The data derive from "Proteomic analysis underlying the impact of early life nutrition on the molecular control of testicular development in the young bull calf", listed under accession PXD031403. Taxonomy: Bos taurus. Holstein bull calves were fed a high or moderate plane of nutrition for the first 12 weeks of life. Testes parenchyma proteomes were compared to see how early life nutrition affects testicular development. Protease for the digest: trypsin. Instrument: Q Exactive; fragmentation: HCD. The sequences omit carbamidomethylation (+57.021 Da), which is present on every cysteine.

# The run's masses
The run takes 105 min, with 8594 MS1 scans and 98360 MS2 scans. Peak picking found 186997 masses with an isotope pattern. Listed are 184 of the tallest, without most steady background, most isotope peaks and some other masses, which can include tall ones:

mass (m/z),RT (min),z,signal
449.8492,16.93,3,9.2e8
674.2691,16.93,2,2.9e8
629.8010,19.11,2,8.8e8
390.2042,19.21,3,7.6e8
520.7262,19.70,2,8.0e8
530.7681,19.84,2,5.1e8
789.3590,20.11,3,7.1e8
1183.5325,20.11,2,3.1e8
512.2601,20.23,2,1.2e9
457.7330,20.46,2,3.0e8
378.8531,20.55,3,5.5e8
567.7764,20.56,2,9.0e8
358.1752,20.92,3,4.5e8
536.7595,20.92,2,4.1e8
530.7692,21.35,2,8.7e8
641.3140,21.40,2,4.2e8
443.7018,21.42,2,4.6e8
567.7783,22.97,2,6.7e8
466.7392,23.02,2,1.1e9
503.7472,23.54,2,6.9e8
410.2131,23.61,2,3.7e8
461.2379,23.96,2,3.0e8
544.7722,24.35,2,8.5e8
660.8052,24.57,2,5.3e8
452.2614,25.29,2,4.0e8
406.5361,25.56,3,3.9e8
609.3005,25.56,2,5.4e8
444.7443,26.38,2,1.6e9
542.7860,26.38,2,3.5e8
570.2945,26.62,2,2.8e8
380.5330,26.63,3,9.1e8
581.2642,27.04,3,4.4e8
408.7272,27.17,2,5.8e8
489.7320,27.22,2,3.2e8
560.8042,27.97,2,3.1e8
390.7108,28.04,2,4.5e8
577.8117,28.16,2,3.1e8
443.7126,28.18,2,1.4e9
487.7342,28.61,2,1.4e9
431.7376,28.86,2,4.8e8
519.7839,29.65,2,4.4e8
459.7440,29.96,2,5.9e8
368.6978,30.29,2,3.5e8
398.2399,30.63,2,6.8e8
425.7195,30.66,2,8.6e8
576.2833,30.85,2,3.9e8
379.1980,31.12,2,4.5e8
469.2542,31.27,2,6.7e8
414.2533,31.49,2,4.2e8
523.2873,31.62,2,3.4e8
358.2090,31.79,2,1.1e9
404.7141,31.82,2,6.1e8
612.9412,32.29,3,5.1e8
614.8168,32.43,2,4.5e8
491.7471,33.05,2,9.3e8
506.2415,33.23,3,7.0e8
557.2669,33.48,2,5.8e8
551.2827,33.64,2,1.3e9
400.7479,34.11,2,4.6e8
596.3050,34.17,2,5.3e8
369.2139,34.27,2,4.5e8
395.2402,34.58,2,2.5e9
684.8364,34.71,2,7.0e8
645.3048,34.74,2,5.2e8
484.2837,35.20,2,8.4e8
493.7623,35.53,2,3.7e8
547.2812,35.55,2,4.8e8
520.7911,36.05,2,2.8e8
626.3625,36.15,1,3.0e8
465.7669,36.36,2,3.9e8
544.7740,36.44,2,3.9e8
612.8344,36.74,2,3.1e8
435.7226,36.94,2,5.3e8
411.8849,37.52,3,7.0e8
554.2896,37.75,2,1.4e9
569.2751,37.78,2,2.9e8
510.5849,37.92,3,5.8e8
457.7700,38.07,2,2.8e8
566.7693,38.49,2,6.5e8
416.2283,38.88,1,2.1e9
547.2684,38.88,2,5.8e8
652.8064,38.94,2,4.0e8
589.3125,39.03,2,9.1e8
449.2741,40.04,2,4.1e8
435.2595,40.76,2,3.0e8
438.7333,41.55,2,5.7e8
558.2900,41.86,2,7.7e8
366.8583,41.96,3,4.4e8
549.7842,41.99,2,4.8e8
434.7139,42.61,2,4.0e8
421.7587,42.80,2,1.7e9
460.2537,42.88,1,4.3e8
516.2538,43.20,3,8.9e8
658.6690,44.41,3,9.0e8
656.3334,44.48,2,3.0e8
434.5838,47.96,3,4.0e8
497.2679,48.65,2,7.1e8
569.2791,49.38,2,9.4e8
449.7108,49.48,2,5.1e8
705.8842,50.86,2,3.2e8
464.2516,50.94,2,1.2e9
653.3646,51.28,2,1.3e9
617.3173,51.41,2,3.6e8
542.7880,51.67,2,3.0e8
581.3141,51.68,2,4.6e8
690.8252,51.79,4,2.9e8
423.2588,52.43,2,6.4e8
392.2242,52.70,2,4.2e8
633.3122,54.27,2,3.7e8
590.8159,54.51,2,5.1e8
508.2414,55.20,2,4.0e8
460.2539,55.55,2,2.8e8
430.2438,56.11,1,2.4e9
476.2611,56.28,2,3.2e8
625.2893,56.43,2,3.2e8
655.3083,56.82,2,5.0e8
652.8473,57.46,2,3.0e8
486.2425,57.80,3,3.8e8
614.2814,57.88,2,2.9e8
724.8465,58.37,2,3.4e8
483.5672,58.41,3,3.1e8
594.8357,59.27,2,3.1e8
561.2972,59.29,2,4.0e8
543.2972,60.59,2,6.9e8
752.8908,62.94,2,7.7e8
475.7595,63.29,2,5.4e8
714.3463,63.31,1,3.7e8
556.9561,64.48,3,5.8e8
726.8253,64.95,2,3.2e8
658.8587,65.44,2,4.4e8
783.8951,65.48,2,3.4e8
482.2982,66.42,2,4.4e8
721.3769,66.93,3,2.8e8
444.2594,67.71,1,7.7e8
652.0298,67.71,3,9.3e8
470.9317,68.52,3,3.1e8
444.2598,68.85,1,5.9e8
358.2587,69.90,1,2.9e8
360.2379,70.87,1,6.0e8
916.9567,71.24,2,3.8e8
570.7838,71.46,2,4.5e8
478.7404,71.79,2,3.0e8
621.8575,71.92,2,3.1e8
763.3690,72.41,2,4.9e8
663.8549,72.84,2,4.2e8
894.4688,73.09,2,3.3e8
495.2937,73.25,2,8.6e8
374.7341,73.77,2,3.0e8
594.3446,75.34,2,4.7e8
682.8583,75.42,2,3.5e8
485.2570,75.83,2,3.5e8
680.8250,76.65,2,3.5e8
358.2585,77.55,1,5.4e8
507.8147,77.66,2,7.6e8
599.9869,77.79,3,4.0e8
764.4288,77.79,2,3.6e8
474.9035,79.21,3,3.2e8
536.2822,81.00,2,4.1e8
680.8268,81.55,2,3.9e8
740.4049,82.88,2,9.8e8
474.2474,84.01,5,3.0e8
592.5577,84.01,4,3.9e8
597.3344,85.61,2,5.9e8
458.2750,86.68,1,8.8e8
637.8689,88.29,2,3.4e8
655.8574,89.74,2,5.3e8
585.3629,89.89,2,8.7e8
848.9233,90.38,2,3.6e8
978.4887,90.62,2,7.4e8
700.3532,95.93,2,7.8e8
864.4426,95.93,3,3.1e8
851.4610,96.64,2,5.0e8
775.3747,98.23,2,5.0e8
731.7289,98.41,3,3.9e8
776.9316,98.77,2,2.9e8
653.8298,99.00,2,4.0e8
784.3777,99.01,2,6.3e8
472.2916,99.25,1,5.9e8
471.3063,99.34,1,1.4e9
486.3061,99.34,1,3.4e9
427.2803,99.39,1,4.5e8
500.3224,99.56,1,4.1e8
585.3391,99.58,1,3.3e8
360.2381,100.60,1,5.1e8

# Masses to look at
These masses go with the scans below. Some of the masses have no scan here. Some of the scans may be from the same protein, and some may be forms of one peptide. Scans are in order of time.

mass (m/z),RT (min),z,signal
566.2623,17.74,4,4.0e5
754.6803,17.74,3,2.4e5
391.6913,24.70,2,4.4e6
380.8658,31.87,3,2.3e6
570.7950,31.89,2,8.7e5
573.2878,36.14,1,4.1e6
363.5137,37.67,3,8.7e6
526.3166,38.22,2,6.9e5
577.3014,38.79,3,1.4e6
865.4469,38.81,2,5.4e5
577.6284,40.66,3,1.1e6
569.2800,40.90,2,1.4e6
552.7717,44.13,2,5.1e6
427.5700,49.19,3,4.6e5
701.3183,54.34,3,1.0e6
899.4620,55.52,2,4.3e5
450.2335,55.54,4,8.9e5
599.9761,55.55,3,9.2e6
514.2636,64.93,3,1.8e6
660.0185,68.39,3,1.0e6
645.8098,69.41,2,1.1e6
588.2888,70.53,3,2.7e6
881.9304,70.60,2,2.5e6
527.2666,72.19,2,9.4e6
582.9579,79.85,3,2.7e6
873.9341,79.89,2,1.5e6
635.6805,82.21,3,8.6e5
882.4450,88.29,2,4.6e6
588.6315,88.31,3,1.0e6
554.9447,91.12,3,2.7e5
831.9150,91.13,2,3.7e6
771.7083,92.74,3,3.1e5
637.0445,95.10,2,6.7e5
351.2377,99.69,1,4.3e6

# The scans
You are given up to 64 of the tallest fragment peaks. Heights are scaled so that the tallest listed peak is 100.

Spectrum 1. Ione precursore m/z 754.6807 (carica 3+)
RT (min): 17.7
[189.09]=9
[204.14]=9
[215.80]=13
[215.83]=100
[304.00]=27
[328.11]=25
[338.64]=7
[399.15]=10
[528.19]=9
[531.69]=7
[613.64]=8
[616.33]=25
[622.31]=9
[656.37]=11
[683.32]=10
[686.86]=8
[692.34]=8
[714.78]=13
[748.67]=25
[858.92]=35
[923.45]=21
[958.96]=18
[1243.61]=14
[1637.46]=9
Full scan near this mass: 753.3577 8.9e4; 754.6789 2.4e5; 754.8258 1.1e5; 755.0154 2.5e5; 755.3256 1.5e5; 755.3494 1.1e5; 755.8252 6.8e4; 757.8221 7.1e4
Putative peptide: ESEAESEEKPESEGKPVSEGK [0.90]
Source protein: Transcription elongation factor A protein-like 4 (TCEAL4, A0AAA9TRF8)
Peak identities: y2 at 204.14, y6 at 616.33, y12 at 1243.61, y12²⁺ at 622.31, y16²⁺ at 858.92, y17²⁺ at 923.45, y18²⁺ at 958.96, b3-H2O at 328.11, b4-H2O at 399.15, b5-H2O at 528.19, a2 at 189.09, p-H2O³⁺ at 748.67

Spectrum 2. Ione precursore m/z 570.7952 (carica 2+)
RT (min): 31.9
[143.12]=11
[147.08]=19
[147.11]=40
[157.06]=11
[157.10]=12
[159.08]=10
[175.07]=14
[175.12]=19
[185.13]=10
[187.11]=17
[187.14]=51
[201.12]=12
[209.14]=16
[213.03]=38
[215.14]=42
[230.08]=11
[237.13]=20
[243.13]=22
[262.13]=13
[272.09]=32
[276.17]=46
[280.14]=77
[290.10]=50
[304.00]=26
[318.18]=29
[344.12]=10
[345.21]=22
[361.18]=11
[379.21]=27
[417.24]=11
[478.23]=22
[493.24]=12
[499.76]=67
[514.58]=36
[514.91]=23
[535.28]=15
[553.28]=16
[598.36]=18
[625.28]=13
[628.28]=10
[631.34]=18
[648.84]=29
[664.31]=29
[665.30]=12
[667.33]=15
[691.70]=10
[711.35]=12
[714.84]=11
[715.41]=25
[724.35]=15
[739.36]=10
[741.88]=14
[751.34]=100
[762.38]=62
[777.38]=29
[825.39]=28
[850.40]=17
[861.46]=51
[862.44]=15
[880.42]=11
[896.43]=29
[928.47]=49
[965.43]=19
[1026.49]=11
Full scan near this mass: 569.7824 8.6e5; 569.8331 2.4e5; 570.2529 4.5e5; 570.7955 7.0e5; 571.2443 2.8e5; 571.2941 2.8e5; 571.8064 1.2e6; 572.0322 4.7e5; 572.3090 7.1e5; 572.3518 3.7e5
Putative peptide: AAHVMDVVGNK [0.99]
Source protein: Acyl-CoA dehydrogenase family member 10 (LOC511425, A0AAA9TJ26)
Peak identities: y1 at 147.11, y3 at 318.18, y4 at 417.24, y6 at 631.34, y7 at 762.38, y8 at 861.46, y9²⁺ at 499.76, y10²⁺ at 535.28, b3 at 280.14, b4 at 379.21, b6 at 625.28, b7 at 724.35, b9 at 880.42, b3-H2O at 262.13

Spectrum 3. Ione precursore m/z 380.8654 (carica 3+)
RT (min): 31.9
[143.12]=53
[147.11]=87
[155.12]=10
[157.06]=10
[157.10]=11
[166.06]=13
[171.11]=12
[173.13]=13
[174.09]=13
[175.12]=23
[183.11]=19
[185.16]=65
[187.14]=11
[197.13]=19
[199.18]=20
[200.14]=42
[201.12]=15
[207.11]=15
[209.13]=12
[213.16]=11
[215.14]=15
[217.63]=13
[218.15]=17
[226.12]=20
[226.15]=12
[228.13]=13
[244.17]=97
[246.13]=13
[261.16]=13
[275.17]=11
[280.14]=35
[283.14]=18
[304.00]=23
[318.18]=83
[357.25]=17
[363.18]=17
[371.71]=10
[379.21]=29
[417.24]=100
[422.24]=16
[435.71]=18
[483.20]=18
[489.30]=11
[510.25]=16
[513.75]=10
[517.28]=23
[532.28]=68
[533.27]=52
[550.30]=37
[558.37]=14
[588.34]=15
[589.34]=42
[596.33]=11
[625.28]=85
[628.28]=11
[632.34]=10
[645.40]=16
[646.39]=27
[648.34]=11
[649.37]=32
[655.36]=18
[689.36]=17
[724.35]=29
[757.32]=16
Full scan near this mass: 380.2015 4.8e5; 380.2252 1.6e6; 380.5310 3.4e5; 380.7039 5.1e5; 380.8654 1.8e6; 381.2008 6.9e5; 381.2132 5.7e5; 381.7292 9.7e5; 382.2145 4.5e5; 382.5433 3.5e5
Same neutral mass as scan 2, at another charge and at about the same time. Recurring here: that scan's b3, b4, b6, b7, y1, y3 and y4.
Putative peptide: AAHVMDVVGNK [0.99]
Source protein: Acyl-CoA dehydrogenase family member 10 (LOC511425, A0AAA9TJ26)
Peak identities: y1 at 147.11, y2 at 261.16, y3 at 318.18, y4 at 417.24, y4²⁺ at 209.13, b3 at 280.14, b4 at 379.21, b5 at 510.25, b6 at 625.28, b7 at 724.35, int HVMD at 483.20

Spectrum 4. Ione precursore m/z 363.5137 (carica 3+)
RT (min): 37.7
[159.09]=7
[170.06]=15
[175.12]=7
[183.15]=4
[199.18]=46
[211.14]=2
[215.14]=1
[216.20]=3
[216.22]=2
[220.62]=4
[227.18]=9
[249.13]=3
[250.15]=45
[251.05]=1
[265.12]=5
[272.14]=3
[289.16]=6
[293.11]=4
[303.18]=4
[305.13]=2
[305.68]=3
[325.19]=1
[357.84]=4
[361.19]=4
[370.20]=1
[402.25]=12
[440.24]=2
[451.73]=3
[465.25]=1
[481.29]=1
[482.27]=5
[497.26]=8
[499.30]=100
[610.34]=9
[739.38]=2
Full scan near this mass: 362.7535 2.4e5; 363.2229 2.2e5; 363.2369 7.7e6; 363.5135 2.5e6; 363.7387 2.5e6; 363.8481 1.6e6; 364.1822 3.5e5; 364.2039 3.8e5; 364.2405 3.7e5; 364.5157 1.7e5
Putative peptide: WYELGHQR [0.99]
Source protein: Aspartyl/asparaginyl beta-hydroxylase (ASPH, Q28056)
Peak identities: y1 at 175.12, y2 at 303.18, y3 at 440.24, y3²⁺ at 220.62, y4 at 497.26, y4²⁺ at 249.13, y5 at 610.34, y5²⁺ at 305.68, y6 at 739.38, y6²⁺ at 370.20, y7²⁺ at 451.73, y6-H2O²⁺ at 361.19, p-NH3³⁺ at 357.84, imm W at 159.09

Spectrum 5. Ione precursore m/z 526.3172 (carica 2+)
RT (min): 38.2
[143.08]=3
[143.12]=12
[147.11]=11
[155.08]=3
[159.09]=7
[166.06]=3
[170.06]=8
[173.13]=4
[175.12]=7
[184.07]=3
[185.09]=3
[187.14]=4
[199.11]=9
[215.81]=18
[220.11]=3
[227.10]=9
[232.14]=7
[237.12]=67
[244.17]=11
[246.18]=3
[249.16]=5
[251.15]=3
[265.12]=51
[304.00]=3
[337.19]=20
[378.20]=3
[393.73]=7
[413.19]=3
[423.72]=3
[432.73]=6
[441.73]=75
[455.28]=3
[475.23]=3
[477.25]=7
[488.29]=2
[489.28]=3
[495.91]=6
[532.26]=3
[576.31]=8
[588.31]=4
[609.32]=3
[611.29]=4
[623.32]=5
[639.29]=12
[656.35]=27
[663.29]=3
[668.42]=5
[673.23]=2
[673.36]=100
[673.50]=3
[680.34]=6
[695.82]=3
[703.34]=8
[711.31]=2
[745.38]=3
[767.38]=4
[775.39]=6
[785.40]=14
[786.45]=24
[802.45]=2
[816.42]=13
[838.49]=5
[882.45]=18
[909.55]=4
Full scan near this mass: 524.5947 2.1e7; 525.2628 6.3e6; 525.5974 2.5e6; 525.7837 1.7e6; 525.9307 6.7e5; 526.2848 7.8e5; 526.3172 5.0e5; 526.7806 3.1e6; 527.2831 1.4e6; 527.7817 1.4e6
Putative peptide: AAAGLGIHTIK [0.90]
Source protein: Acyl-CoA dehydrogenase family member 10 (LOC511425, A0AAA9TJ26)
Peak identities: y1 at 147.11, y6 at 668.42, y9 at 909.55, y9²⁺ at 455.28, b2 at 143.08
Probably co-isolated: TYLPSQVSR (2+), giving y1 at 175.12, b2 at 265.12, b3 at 378.20, y4 at 489.28, y5 at 576.31, y6 at 673.36, y7 at 786.45

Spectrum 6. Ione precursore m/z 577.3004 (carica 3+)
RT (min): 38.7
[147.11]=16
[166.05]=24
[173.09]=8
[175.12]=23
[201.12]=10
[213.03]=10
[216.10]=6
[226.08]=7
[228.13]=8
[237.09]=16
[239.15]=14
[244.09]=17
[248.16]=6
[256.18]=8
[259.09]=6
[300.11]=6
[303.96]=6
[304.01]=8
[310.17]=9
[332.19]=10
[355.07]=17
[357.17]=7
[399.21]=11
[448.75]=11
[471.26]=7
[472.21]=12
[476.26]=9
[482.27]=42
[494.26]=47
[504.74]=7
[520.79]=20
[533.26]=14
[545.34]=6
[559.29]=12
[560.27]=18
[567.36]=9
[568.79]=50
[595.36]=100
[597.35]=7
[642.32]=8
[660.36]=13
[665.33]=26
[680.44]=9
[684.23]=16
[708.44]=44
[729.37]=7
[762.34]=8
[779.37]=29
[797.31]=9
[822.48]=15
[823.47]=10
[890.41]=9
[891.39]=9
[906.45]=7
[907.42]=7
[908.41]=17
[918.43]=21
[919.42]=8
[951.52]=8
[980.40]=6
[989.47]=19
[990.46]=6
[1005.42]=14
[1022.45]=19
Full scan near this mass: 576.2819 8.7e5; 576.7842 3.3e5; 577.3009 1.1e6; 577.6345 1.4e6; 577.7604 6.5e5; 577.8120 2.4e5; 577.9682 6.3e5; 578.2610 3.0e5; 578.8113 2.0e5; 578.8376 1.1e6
Putative peptide: VRPEIINENGNPSYK [0.99]
Source protein: Thioredoxin domain-containing protein 12 (TXNDC12, Q5E936)
Peak identities: y1 at 147.11, y2 at 310.17, y4 at 494.26, y6 at 665.33, y7 at 779.37, y8 at 908.41, y9 at 1022.45, b2 at 256.18, b4 at 482.27, b5 at 595.36, b6 at 708.44, b7 at 822.48, b8 at 951.52, y4-H2O at 476.26, y7-NH3 at 762.34, y8-H2O at 890.41, y8-NH3 at 891.39, y9-NH3 at 1005.42, b2-NH3 at 239.15, a5 at 567.36, int NE-CO at 216.10, int NE-H2O at 226.08, int IN at 228.13, int NE at 244.09, int INE at 357.17

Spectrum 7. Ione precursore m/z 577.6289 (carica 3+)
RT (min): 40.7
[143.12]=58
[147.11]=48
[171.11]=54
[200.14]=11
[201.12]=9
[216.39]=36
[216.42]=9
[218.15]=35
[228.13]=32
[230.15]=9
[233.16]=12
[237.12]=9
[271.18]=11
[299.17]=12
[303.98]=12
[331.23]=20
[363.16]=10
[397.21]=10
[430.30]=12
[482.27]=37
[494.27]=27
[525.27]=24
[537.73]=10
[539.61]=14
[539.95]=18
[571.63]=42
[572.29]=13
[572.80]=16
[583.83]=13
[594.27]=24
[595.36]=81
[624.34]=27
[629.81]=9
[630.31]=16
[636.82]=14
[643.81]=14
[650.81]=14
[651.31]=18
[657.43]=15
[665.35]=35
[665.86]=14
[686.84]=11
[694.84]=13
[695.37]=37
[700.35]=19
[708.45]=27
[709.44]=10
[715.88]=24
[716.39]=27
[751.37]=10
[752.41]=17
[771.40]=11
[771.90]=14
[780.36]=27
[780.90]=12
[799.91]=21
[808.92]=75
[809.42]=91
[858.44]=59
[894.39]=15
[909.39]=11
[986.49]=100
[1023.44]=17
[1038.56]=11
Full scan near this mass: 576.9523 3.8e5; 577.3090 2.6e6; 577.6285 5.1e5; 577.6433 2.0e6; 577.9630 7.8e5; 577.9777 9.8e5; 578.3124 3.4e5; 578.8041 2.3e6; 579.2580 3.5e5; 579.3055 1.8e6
Compared with scan 6, the neutral mass is about 0.99 Da heavier. Shared peaks include that scan's b4, b5, b6, y1 and y4. Shifted by that mass: that scan's y8 to 909.39, y9 to 1023.44.
Putative peptide: VRPEIINEN(deam)GNPSYK [0.85]; alternatively VRPEIINENGN(deam)PSYK [0.10]
Positional isomers that this scan does not fully resolve.
Source protein: Thioredoxin domain-containing protein 12 (TXNDC12, Q5E936)
Peak identities for the first candidate: y1 at 147.11, y3 at 397.21, y4 at 494.27, y8 at 909.39, y9 at 1023.44, b4 at 482.27, b5 at 595.36, b6 at 708.45, b9-NH3²⁺ at 525.27, p-H2O³⁺ at 571.63

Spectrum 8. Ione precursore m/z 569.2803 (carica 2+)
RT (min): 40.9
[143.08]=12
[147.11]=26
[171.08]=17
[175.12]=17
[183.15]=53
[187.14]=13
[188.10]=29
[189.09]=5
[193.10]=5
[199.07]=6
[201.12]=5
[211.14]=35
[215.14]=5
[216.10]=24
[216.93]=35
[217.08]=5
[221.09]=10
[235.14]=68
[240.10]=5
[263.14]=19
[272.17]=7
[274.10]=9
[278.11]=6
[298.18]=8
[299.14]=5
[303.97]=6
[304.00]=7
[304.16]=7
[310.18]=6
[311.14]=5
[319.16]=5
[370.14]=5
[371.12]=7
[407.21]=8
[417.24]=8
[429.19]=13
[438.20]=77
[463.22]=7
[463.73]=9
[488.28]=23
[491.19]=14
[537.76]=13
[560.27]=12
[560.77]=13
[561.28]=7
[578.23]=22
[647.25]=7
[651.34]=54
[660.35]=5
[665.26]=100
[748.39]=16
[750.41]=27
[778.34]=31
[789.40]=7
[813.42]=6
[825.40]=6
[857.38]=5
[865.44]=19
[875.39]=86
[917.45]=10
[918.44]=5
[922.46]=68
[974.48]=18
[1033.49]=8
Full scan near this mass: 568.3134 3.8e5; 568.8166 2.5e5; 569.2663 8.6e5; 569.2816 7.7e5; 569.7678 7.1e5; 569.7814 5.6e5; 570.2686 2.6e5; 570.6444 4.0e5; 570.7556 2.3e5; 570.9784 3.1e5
Putative peptide: NTGDVYALER [0.99]
Source protein: Cadherin-5 (CDH5, Q6URK6)
Peak identities: y1 at 175.12, y2 at 304.16, y3 at 417.24, y4 at 488.28, y5 at 651.34, y6 at 750.41, y7 at 865.44, y8 at 922.46, b2 at 216.10, b2-NH3 at 199.07, b4-H2O at 370.14, b4-NH3 at 371.12, a2 at 188.10, p-H2O²⁺ at 560.27, p-NH3²⁺ at 560.77, int TGD at 274.10

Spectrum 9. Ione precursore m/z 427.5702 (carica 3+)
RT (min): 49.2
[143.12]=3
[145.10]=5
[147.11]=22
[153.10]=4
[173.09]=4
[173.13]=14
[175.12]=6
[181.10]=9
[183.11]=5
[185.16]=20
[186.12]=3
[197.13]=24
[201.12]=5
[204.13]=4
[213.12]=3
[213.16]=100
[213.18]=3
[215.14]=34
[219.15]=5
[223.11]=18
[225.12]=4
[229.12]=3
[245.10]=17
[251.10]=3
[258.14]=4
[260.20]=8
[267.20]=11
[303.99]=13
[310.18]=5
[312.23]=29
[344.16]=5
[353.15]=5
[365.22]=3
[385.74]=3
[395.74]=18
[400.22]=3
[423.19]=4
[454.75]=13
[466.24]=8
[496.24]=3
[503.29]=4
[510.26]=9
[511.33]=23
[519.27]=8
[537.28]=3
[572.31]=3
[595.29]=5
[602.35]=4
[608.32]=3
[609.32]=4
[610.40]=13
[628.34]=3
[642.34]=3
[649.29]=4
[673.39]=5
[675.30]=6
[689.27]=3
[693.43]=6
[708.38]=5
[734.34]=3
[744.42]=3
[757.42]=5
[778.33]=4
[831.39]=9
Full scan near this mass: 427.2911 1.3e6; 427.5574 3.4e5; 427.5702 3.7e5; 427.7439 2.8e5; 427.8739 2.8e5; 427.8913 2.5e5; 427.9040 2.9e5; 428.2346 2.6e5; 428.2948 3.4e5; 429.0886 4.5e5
Putative peptide: HSQLAAAVENLK [0.90]
Source protein: Exocyst complex component 3 (EXOC3, Q0V8C2)
Peak identities: y1 at 147.11, y2 at 260.20, y4 at 503.29, y5 at 602.35, y6 at 673.39, y7 at 744.42, b3 at 353.15, b4 at 466.24, b5 at 537.28, b6 at 608.32, b5-H2O at 519.27

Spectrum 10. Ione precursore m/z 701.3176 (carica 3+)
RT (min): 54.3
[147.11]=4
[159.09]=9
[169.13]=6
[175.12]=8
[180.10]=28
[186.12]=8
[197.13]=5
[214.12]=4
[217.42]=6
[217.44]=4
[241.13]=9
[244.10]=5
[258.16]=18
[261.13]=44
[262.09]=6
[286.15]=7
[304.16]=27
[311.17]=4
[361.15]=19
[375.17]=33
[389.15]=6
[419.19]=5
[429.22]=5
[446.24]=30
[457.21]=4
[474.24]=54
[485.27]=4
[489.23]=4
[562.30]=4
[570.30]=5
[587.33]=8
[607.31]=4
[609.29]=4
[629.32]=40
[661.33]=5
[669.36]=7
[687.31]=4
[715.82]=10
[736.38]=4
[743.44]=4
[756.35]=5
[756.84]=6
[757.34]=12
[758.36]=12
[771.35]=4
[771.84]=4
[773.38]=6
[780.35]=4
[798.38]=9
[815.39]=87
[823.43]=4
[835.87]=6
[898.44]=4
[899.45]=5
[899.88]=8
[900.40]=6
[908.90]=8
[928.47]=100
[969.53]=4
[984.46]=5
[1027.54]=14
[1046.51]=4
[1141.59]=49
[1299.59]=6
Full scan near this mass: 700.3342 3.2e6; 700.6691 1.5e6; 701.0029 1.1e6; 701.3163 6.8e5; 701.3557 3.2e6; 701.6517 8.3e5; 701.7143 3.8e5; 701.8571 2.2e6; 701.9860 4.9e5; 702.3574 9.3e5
Putative peptide: WVEQEGPEYWHQETQR [0.90]
Source protein: MHC class I antigen (BoLA, D6C4G1)
Peak identities: y1 at 175.12, y5 at 661.33, y6 at 798.38, y7 at 984.46, y10²⁺ at 687.31, y11²⁺ at 715.82, y12²⁺ at 780.35, y14²⁺ at 908.90, b2 at 286.15, y12-H2O²⁺ at 771.35, y12-NH3²⁺ at 771.84, y13-NH3²⁺ at 835.87, y14-H2O²⁺ at 899.88, a2 at 258.16, imm W at 159.09
Probably co-isolated: IM(ox)NVIGEPIDER (2+), giving b2 at 261.13, y2 at 304.16, b3 at 375.17, y3 at 419.19, b4 at 474.24, b5 at 587.33, y5 at 629.32, y6 at 758.36, b7 at 773.38, y7 at 815.39, y8 at 928.47, y9 at 1027.54, y10 at 1141.59

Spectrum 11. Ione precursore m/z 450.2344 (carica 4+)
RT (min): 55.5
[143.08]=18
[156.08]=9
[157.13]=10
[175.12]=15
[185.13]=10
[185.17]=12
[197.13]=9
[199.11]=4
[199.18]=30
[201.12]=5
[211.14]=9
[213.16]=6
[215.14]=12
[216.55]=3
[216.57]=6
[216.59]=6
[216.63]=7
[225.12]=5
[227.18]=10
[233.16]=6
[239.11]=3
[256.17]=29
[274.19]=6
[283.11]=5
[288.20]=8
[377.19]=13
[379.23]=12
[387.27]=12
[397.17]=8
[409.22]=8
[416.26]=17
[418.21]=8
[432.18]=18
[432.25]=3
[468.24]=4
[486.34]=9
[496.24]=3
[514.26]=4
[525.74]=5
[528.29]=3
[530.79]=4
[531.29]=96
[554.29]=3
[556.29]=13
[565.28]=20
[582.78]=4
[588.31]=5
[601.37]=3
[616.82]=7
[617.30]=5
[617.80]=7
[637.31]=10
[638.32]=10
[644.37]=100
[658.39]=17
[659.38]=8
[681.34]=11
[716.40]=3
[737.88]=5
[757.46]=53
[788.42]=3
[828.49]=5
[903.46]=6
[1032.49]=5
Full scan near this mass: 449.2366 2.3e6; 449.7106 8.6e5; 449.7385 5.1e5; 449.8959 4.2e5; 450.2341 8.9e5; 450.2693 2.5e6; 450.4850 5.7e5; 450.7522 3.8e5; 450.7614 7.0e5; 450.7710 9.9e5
Putative peptide: THGLFLPEDENLREK [0.90]
Source protein: Aspartyl/asparaginyl beta-hydroxylase (ASPH, Q28056)
Peak identities: y3²⁺ at 216.63, y5 at 659.38, y6 at 788.42, y7 at 903.46, y8 at 1032.49, y9²⁺ at 565.28, y9³⁺ at 377.19, b2 at 239.11, b4 at 409.22, b5 at 556.29, a5 at 528.29
Probably co-isolated: AALLDQIR (2+), giving b2 at 143.08, y1 at 175.12, b3 at 256.17, y2 at 288.20, y3 at 416.26, y4 at 531.29, y5 at 644.37, y6 at 757.46, y7 at 828.49

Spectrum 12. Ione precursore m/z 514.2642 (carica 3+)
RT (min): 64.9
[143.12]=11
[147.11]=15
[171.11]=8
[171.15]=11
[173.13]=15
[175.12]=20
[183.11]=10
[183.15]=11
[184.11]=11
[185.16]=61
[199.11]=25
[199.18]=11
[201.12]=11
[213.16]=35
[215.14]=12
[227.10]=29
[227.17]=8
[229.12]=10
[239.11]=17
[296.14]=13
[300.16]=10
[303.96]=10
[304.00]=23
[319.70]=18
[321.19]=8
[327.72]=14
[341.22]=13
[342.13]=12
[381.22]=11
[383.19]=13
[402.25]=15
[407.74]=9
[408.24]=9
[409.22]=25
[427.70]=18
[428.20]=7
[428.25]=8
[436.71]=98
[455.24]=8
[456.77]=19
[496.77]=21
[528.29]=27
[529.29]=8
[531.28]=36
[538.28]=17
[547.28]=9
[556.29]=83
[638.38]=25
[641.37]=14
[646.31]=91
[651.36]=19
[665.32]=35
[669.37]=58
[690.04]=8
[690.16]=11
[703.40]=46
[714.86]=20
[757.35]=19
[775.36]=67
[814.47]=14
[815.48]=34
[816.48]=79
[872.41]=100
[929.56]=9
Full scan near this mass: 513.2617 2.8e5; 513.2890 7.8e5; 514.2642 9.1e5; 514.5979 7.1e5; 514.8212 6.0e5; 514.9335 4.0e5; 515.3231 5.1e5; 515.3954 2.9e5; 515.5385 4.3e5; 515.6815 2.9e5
Against scan 11, the neutral mass is about 257.14 Da lighter. Recurring here: that scan's b2, b4 and b5. Moved by the same mass, divided by the ion's charge: scan 11's y5 to 402.25 (y3 here), y6 to 531.28 (y4 here), y7 to 646.31 (y5 here), y8 to 775.36 (y6 here), y9²⁺ to 436.71 (y7²⁺ here).
Putative peptide: THGLFLPEDENLR [0.99]
Source protein: Aspartyl/asparaginyl beta-hydroxylase (ASPH, Q28056)
Peak identities: y1 at 175.12, y3 at 402.25, y4 at 531.28, y5 at 646.31, y6 at 775.36, y7 at 872.41, y7²⁺ at 436.71, b2 at 239.11, b3 at 296.14, b4 at 409.22, b5 at 556.29, b6 at 669.37, y6-H2O at 757.35, y7-H2O²⁺ at 427.70, y7-NH3²⁺ at 428.20, b5-H2O at 538.28, b6-H2O at 651.36, a4 at 381.22, a5 at 528.29, a6 at 641.37, int GL-CO at 143.12, int GL at 171.11, int PE-CO at 199.11, int PE at 227.10, int PED at 342.13, int HGLF at 455.24

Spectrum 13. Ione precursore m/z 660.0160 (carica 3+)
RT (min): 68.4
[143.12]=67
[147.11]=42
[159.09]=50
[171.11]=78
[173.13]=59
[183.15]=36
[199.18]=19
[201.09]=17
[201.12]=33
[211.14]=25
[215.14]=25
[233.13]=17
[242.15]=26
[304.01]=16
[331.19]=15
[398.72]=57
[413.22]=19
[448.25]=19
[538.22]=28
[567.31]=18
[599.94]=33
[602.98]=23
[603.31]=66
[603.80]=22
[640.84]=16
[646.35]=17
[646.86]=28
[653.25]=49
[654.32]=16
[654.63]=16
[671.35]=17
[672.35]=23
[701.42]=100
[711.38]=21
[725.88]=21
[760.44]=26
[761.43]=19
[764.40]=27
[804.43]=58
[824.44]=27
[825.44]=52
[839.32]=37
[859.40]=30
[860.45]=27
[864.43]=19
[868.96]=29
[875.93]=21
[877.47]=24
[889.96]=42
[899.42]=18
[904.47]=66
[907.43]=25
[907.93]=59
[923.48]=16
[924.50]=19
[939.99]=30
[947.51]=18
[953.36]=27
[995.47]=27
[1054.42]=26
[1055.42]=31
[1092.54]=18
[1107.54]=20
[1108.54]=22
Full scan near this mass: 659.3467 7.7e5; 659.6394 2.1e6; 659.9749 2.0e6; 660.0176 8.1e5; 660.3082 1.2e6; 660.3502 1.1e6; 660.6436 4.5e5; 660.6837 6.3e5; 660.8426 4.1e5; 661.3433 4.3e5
Putative peptide: VAAEWEVQNHIPSGTIVK [0.90]
Source protein: Acyl-CoA dehydrogenase family member 10 (LOC511425, A0AAA9TJ26)
Peak identities: y1 at 147.11, y7 at 701.42, y12²⁺ at 646.86, y14²⁺ at 804.43, y15²⁺ at 868.96, y16²⁺ at 904.47, y17²⁺ at 939.99, b2 at 171.11, b3 at 242.15, a2 at 143.12, imm W at 159.09

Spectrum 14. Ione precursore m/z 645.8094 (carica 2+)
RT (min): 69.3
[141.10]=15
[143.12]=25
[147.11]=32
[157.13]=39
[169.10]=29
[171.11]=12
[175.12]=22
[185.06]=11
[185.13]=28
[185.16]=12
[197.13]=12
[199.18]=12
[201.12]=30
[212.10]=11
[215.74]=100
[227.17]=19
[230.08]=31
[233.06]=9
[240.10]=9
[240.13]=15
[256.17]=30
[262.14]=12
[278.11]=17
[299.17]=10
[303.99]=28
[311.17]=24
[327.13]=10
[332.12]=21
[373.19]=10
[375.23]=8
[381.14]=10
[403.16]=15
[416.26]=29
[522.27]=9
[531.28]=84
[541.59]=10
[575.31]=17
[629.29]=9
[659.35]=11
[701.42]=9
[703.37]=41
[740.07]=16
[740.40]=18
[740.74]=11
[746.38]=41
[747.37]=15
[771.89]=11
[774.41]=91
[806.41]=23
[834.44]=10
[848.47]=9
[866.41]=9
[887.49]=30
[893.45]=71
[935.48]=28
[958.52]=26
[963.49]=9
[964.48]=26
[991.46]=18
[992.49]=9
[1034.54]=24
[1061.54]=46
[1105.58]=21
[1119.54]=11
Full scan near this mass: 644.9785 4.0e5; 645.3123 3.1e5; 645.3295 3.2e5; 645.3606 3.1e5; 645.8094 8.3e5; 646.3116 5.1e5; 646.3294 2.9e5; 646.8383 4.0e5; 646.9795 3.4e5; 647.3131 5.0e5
Putative peptide: DNPAFSFLHDK [0.99]
Source protein: SURP and G-patch domain-containing protein 1 (SUGP1, A4FV64)
Peak identities: y1 at 147.11, y2 at 262.14, y5 at 659.35, y6 at 746.38, y7 at 893.45, y8 at 964.48, y9 at 1061.54, y9²⁺ at 531.28, b2 at 230.08, b3 at 327.13, y9-H2O²⁺ at 522.27, b4-NH3 at 381.14

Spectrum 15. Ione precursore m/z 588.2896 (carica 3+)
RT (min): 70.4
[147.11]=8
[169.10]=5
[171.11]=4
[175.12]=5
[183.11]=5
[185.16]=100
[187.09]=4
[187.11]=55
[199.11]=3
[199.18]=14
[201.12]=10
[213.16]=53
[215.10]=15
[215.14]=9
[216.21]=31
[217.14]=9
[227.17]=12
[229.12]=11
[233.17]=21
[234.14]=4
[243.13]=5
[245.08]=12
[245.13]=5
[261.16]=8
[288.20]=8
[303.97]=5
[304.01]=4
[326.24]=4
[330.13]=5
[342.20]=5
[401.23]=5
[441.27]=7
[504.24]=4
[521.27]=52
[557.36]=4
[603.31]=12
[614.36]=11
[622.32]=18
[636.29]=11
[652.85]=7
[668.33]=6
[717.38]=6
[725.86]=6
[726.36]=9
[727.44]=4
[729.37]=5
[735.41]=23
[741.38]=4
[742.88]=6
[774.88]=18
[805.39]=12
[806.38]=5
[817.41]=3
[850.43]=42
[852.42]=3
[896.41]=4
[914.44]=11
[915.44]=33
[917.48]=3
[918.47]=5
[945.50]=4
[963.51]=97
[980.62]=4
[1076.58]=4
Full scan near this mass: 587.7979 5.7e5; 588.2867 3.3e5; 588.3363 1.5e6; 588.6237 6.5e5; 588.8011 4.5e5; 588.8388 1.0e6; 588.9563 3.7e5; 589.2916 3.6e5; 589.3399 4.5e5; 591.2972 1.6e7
Putative peptide: DVDEVSSLLHTSVM(ox)SK [0.99]
Source protein: T-complex protein 1 subunit theta (CCT8, Q3ZCI9)
Peak identities: y1 at 147.11, y2 at 234.14, y6 at 668.33, y7 at 805.39, y8 at 918.47, y11²⁺ at 603.31, y12²⁺ at 652.85, y14²⁺ at 774.88, b2 at 215.10, b3 at 330.13, y14-CH4SO²⁺ at 742.88, a2 at 187.11
Probably co-isolated: VILDLTPNYK (2+), giving b2 at 213.16, b3 at 326.24, b4 at 441.27, y4 at 521.27, y5 at 622.32, y6 at 735.41, y7 at 850.43, y8 at 963.51

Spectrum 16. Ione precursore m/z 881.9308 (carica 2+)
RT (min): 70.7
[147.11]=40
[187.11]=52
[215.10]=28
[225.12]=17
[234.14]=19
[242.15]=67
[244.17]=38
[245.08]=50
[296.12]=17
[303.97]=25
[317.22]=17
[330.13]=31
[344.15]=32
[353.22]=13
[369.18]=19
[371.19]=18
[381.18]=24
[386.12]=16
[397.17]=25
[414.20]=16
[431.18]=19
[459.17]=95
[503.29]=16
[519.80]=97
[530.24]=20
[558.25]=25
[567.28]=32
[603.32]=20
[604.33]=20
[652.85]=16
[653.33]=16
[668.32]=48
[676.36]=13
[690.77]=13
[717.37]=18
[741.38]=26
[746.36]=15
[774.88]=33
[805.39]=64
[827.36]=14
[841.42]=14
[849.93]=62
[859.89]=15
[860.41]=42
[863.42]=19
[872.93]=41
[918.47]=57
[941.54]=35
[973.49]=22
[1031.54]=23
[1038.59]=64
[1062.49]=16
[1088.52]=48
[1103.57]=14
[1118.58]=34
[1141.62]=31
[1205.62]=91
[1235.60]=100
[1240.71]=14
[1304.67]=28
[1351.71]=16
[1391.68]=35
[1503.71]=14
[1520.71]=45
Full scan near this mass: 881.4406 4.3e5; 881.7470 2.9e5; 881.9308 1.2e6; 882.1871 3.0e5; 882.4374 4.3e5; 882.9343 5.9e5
The same neutral mass as scan 15, at another charge and at about the same time. Shared peaks include that scan's y1, y2, y6, y7, y8, y11²⁺, y12²⁺ and y14²⁺.
Putative peptide: DVDEVSSLLHTSVM(ox)SK [0.99]
Source protein: T-complex protein 1 subunit theta (CCT8, Q3ZCI9)
Peak identities: y1 at 147.11, y2 at 234.14, y3 at 381.18, y5 at 567.28, y6 at 668.32, y7 at 805.39, y8 at 918.47, y9 at 1031.54, y10 at 1118.58, y11 at 1205.62, y11²⁺ at 603.32, y12 at 1304.67, y12²⁺ at 652.85, y13²⁺ at 717.37, y14²⁺ at 774.88, b2 at 215.10, b3 at 330.13, b4 at 459.17, b5 at 558.25, y6-CH4SO at 604.33, y11-CH4SO at 1141.62, b8-H2O at 827.36, a2 at 187.11, a4 at 431.18, a5 at 530.24, p-CH4SO²⁺ at 849.93, p-H2O²⁺ at 872.93, int DE at 245.08, int VDE at 344.15

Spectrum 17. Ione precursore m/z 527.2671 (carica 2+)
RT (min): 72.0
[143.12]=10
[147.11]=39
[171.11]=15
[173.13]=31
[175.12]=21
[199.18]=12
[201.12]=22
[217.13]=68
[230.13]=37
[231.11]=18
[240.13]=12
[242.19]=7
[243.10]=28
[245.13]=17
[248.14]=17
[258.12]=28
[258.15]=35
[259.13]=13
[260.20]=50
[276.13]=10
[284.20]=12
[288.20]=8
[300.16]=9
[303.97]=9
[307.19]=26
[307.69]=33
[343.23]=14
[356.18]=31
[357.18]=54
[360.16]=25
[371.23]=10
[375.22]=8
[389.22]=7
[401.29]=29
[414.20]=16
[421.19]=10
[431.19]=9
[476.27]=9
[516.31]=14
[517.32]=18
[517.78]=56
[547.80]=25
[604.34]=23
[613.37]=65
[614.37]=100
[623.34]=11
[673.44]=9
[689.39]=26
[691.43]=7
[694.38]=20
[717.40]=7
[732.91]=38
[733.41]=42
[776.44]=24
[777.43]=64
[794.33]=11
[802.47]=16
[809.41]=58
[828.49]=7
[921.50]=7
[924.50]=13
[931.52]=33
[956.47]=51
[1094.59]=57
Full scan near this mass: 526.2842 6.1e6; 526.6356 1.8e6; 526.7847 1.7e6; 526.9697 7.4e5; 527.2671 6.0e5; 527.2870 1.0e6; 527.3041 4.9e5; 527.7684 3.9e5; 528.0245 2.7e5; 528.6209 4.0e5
Putative peptide: PFDAFTDLK [0.99]
Source protein: Vitronectin (VTN, Q3ZBS7)
Peak identities: y1 at 147.11, y2 at 260.20, y3 at 375.22, y4 at 476.27, y5 at 623.34, y6 at 694.38, y7 at 809.41, y8 at 956.47, b2 at 245.13, b3 at 360.16, b4 at 431.19, b7 at 794.33, y2-H2O at 242.19, y4-NH3²⁺ at 230.13, a2 at 217.13

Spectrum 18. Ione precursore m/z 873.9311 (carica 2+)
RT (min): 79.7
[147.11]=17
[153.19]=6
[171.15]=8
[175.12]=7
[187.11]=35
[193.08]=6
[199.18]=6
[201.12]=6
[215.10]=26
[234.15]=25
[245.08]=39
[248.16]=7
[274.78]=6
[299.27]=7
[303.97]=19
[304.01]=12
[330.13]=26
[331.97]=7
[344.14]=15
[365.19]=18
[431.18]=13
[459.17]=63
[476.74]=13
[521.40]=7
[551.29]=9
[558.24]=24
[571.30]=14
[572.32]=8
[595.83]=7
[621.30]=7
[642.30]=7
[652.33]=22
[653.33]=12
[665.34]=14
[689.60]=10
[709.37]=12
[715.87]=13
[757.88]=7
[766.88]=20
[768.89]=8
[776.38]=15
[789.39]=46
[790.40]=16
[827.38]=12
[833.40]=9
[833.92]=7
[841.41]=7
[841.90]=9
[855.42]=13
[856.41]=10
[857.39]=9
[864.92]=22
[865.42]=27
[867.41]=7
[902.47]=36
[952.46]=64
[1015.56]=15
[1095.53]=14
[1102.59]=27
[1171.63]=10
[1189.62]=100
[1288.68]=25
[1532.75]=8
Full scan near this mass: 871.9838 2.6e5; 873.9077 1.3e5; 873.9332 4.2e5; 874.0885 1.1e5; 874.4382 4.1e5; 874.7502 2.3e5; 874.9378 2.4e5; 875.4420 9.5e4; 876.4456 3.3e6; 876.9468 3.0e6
Compared with scan 15, this peptide measures about 16.00 Da lighter. The peaks in common include scan 15's b2, b3, y1 and y2. Shifted by that mass, divided by the ion's charge: that scan's y6 to 652.33, y7 to 789.39, y8 to 902.47, y14²⁺ to 766.88.
Putative peptide: DVDEVSSLLHTSVMSK [0.99]
Source protein: T-complex protein 1 subunit theta (CCT8, Q3ZCI9)
Peak identities: y1 at 147.11, y2 at 234.15, y3 at 365.19, y5 at 551.29, y6 at 652.33, y7 at 789.39, y8 at 902.47, y9 at 1015.56, y10 at 1102.59, y11 at 1189.62, y12 at 1288.68, y13²⁺ at 709.37, y14 at 1532.75, y14²⁺ at 766.88, b2 at 215.10, b3 at 330.13, b4 at 459.17, b5 at 558.24, b10 at 1095.53, y11-H2O at 1171.63, y14-H2O²⁺ at 757.88, b8-H2O at 827.38, a2 at 187.11, a4 at 431.18, p-H2O²⁺ at 864.92, p-NH3²⁺ at 865.42, int SL at 201.12, int DE at 245.08, int VDE at 344.14

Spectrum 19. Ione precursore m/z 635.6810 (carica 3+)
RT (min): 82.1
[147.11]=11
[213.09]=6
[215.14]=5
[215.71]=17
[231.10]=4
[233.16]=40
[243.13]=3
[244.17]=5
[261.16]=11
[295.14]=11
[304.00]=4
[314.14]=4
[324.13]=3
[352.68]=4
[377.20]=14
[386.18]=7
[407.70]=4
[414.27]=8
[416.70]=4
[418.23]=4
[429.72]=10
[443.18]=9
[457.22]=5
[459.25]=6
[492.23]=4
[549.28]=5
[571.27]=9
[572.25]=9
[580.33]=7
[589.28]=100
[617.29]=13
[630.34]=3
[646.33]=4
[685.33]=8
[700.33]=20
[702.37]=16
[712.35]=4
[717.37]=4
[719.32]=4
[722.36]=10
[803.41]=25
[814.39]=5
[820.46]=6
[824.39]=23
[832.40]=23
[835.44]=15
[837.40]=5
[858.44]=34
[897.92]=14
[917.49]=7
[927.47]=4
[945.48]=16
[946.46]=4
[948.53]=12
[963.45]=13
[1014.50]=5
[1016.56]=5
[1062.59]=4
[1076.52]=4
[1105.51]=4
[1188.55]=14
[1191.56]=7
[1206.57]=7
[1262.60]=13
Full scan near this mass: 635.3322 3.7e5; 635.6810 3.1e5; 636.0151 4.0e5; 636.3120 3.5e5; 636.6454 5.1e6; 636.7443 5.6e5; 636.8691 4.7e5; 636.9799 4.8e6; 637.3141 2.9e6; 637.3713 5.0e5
Putative peptide: HQQQSILLVPMDTPGIK [0.99]
Source protein: Acyl-CoA dehydrogenase family member 10 (LOC511425, A0AAA9TJ26)
Peak identities: y1 at 147.11, y4 at 414.27, y6 at 630.34, y8 at 858.44, y8²⁺ at 429.72, y15²⁺ at 820.46, b6 at 722.36, b7 at 835.44, b7²⁺ at 418.23, b8 at 948.53, b6-H2O²⁺ at 352.68
Probably co-isolated: LFTFHADICTLPDTEK (3+), giving b2 at 261.16, y3 at 377.20, y4 at 492.23, y5 at 589.28, b5 at 646.33, y6 at 702.37, b6 at 717.37, y7 at 803.41, b7 at 832.40, b8 at 945.48, y8 at 963.45, y9 at 1076.52, b9 at 1105.51, y10 at 1191.56, b10 at 1206.57, y11 at 1262.60

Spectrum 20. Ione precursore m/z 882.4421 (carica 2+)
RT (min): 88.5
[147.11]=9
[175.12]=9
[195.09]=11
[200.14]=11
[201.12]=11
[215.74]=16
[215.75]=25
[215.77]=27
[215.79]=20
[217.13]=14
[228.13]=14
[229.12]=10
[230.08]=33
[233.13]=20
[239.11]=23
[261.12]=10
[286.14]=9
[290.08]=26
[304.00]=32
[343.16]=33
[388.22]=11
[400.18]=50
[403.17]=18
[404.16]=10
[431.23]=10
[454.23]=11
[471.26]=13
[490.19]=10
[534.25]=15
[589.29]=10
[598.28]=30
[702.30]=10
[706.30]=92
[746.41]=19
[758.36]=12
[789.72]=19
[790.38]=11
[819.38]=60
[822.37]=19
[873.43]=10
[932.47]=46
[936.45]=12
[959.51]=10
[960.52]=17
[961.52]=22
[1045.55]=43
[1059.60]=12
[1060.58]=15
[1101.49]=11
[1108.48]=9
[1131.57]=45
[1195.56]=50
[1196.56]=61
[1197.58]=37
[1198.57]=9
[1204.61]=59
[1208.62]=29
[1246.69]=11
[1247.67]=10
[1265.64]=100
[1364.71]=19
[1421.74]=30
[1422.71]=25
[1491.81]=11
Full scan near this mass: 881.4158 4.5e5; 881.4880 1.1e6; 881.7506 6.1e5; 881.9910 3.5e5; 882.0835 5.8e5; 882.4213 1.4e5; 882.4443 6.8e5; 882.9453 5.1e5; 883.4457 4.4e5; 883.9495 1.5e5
Putative peptide: NDLGVGYLLIGDNDSAK [0.99]
Source protein: Aspartyl/asparaginyl beta-hydroxylase (ASPH, Q28056)
Peak identities: y1 at 147.11, y5 at 534.25, y7 at 706.30, y8 at 819.38, y9 at 932.47, y10 at 1045.55, y11 at 1208.62, y12 at 1265.64, y13 at 1364.71, y14 at 1421.74, b2 at 230.08, b3 at 343.16, b4 at 400.18, y2-H2O at 200.14, y2-NH3 at 201.12, int DLG at 286.14

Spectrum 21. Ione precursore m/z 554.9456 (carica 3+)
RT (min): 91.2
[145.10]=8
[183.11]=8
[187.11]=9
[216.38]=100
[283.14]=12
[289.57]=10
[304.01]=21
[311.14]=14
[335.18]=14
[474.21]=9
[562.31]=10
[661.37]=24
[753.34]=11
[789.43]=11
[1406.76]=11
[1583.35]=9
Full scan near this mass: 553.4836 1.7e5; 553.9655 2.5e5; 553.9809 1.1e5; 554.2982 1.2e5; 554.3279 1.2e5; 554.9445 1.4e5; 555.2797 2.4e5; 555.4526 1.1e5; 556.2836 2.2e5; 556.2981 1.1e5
Putative peptide: YFYISAEQVVQGMK [0.90]
Source protein: Thioredoxin domain-containing protein 12 (TXNDC12, Q5E936)
Peak identities: y3 at 335.18, y5 at 562.31, y6 at 661.37, y7 at 789.43, b2 at 311.14, b3 at 474.21, a2 at 283.14

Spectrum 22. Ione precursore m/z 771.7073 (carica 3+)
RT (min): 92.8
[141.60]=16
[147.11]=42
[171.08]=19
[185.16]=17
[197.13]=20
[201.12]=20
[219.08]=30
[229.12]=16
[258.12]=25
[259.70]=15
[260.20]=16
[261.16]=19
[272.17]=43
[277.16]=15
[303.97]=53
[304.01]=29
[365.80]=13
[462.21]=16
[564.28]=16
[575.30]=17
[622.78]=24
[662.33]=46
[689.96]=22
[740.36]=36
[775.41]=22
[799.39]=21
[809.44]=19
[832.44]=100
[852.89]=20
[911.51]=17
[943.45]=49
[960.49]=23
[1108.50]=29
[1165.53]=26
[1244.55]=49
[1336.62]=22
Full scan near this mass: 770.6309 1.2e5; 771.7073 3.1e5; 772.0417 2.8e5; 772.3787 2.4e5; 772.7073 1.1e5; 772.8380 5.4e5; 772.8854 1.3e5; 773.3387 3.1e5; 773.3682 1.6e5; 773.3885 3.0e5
Putative peptide: DMTLIHSYFGSTQGLSDELAK [0.90]
Source protein: Exocyst complex component 3 (EXOC3, Q0V8C2)
Peak identities: y1 at 147.11, y5 at 575.30, y6 at 662.33, y7 at 775.41, y8 at 832.44, y9 at 960.49, b9 at 1108.50, b10 at 1165.53, y2-NH3 at 201.12, y9-NH3 at 943.45, a2 at 219.08

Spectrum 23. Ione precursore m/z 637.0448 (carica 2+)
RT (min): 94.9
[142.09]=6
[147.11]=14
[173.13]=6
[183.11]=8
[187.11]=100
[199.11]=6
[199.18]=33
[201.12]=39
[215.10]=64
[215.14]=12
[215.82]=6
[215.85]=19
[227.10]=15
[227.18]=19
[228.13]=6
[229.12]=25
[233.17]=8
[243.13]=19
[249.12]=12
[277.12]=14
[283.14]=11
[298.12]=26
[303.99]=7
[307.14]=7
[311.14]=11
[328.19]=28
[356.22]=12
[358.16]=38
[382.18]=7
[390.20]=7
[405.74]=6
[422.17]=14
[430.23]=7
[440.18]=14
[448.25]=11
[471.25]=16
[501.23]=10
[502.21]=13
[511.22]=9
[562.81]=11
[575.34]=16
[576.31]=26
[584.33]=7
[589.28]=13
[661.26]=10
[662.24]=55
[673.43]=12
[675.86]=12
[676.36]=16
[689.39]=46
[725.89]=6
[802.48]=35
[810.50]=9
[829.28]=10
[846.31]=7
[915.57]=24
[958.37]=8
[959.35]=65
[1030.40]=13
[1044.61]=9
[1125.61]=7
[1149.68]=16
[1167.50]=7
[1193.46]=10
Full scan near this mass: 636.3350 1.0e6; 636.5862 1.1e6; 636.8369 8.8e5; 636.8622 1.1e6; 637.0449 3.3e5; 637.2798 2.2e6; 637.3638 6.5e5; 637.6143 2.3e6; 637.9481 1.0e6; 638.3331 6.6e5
Putative peptide: none found
A peptide near this m/z would explain some peaks: DLELLIQTATR (2+), giving b2 at 229.12, b3 at 358.16, y4 at 448.25, b4 at 471.25, y5 at 576.31, b5 at 584.33, y6 at 689.39, y7 at 802.48, y8 at 915.57

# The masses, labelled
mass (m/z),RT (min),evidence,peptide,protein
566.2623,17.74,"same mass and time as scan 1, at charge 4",ESEAESEEKPESEGKPVSEGK,TCEAL4
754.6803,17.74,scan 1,ESEAESEEKPESEGKPVSEGK,TCEAL4
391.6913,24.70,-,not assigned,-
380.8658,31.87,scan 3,AAHVMDVVGNK,Acyl-CoA dehydrogenase family member 10 (A0AAA9TJ26)
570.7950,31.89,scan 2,AAHVMDVVGNK,Acyl-CoA dehydrogenase family member 10 (A0AAA9TJ26)
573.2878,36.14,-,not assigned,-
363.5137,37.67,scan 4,WYELGHQR,ASPH
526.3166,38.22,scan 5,AAAGLGIHTIK,Acyl-CoA dehydrogenase family member 10 (A0AAA9TJ26)
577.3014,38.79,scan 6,VRPEIINENGNPSYK,TXNDC12
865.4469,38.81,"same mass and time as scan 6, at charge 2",VRPEIINENGNPSYK,TXNDC12
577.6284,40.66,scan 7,VRPEIINEN(deam)GNPSYK (site uncertain),TXNDC12
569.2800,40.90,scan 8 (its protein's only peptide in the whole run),NTGDVYALER,CDH5 (rests on one peptide)
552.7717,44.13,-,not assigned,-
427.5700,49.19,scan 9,HSQLAAAVENLK,EXOC3
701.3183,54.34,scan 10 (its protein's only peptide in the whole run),WVEQEGPEYWHQETQR,BoLA (rests on one peptide)
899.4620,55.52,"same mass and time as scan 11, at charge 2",THGLFLPEDENLREK,ASPH
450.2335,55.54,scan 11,THGLFLPEDENLREK,ASPH
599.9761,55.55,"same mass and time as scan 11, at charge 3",THGLFLPEDENLREK,ASPH
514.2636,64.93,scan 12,THGLFLPEDENLR,ASPH
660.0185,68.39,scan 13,VAAEWEVQNHIPSGTIVK,Acyl-CoA dehydrogenase family member 10 (A0AAA9TJ26)
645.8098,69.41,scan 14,DNPAFSFLHDK,SUGP1
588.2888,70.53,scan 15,DVDEVSSLLHTSVM(ox)SK,CCT8
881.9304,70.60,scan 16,DVDEVSSLLHTSVM(ox)SK,CCT8
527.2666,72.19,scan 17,PFDAFTDLK,VTN
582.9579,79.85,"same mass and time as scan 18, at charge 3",DVDEVSSLLHTSVMSK,CCT8
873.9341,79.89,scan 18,DVDEVSSLLHTSVMSK,CCT8
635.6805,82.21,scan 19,HQQQSILLVPMDTPGIK,Acyl-CoA dehydrogenase family member 10 (A0AAA9TJ26)
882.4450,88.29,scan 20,NDLGVGYLLIGDNDSAK,ASPH
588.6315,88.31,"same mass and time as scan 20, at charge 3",NDLGVGYLLIGDNDSAK,ASPH
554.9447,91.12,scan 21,YFYISAEQVVQGMK,TXNDC12
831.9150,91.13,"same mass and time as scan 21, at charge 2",YFYISAEQVVQGMK,TXNDC12
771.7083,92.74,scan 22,DMTLIHSYFGSTQGLSDELAK,EXOC3
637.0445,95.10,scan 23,not assigned,-
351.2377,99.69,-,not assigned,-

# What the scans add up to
- Scans 2, 3, 5, 13 and 19: 4 peptides of Acyl-CoA dehydrogenase family member 10 (LOC511425, A0AAA9TJ26). These scans cover residues 126-143, 286-296, 913-929 and 1039-1049 of its 1121 residues.
- Scans 4, 11, 12 and 20: 4 peptides of Aspartyl/asparaginyl beta-hydroxylase (ASPH, Q28056). These scans cover residues 454-470, 542-549 and 604-618 of its 754 residues.
- Scans 6, 7 and 21: 2 peptides of Thioredoxin domain-containing protein 12 (TXNDC12, Q5E936). These scans cover residues 124-152 of its 172 residues.
- Scans 9 and 22: 2 peptides of Exocyst complex component 3 (EXOC3, Q0V8C2). These scans cover residues 106-117 and 169-189 of its 745 residues.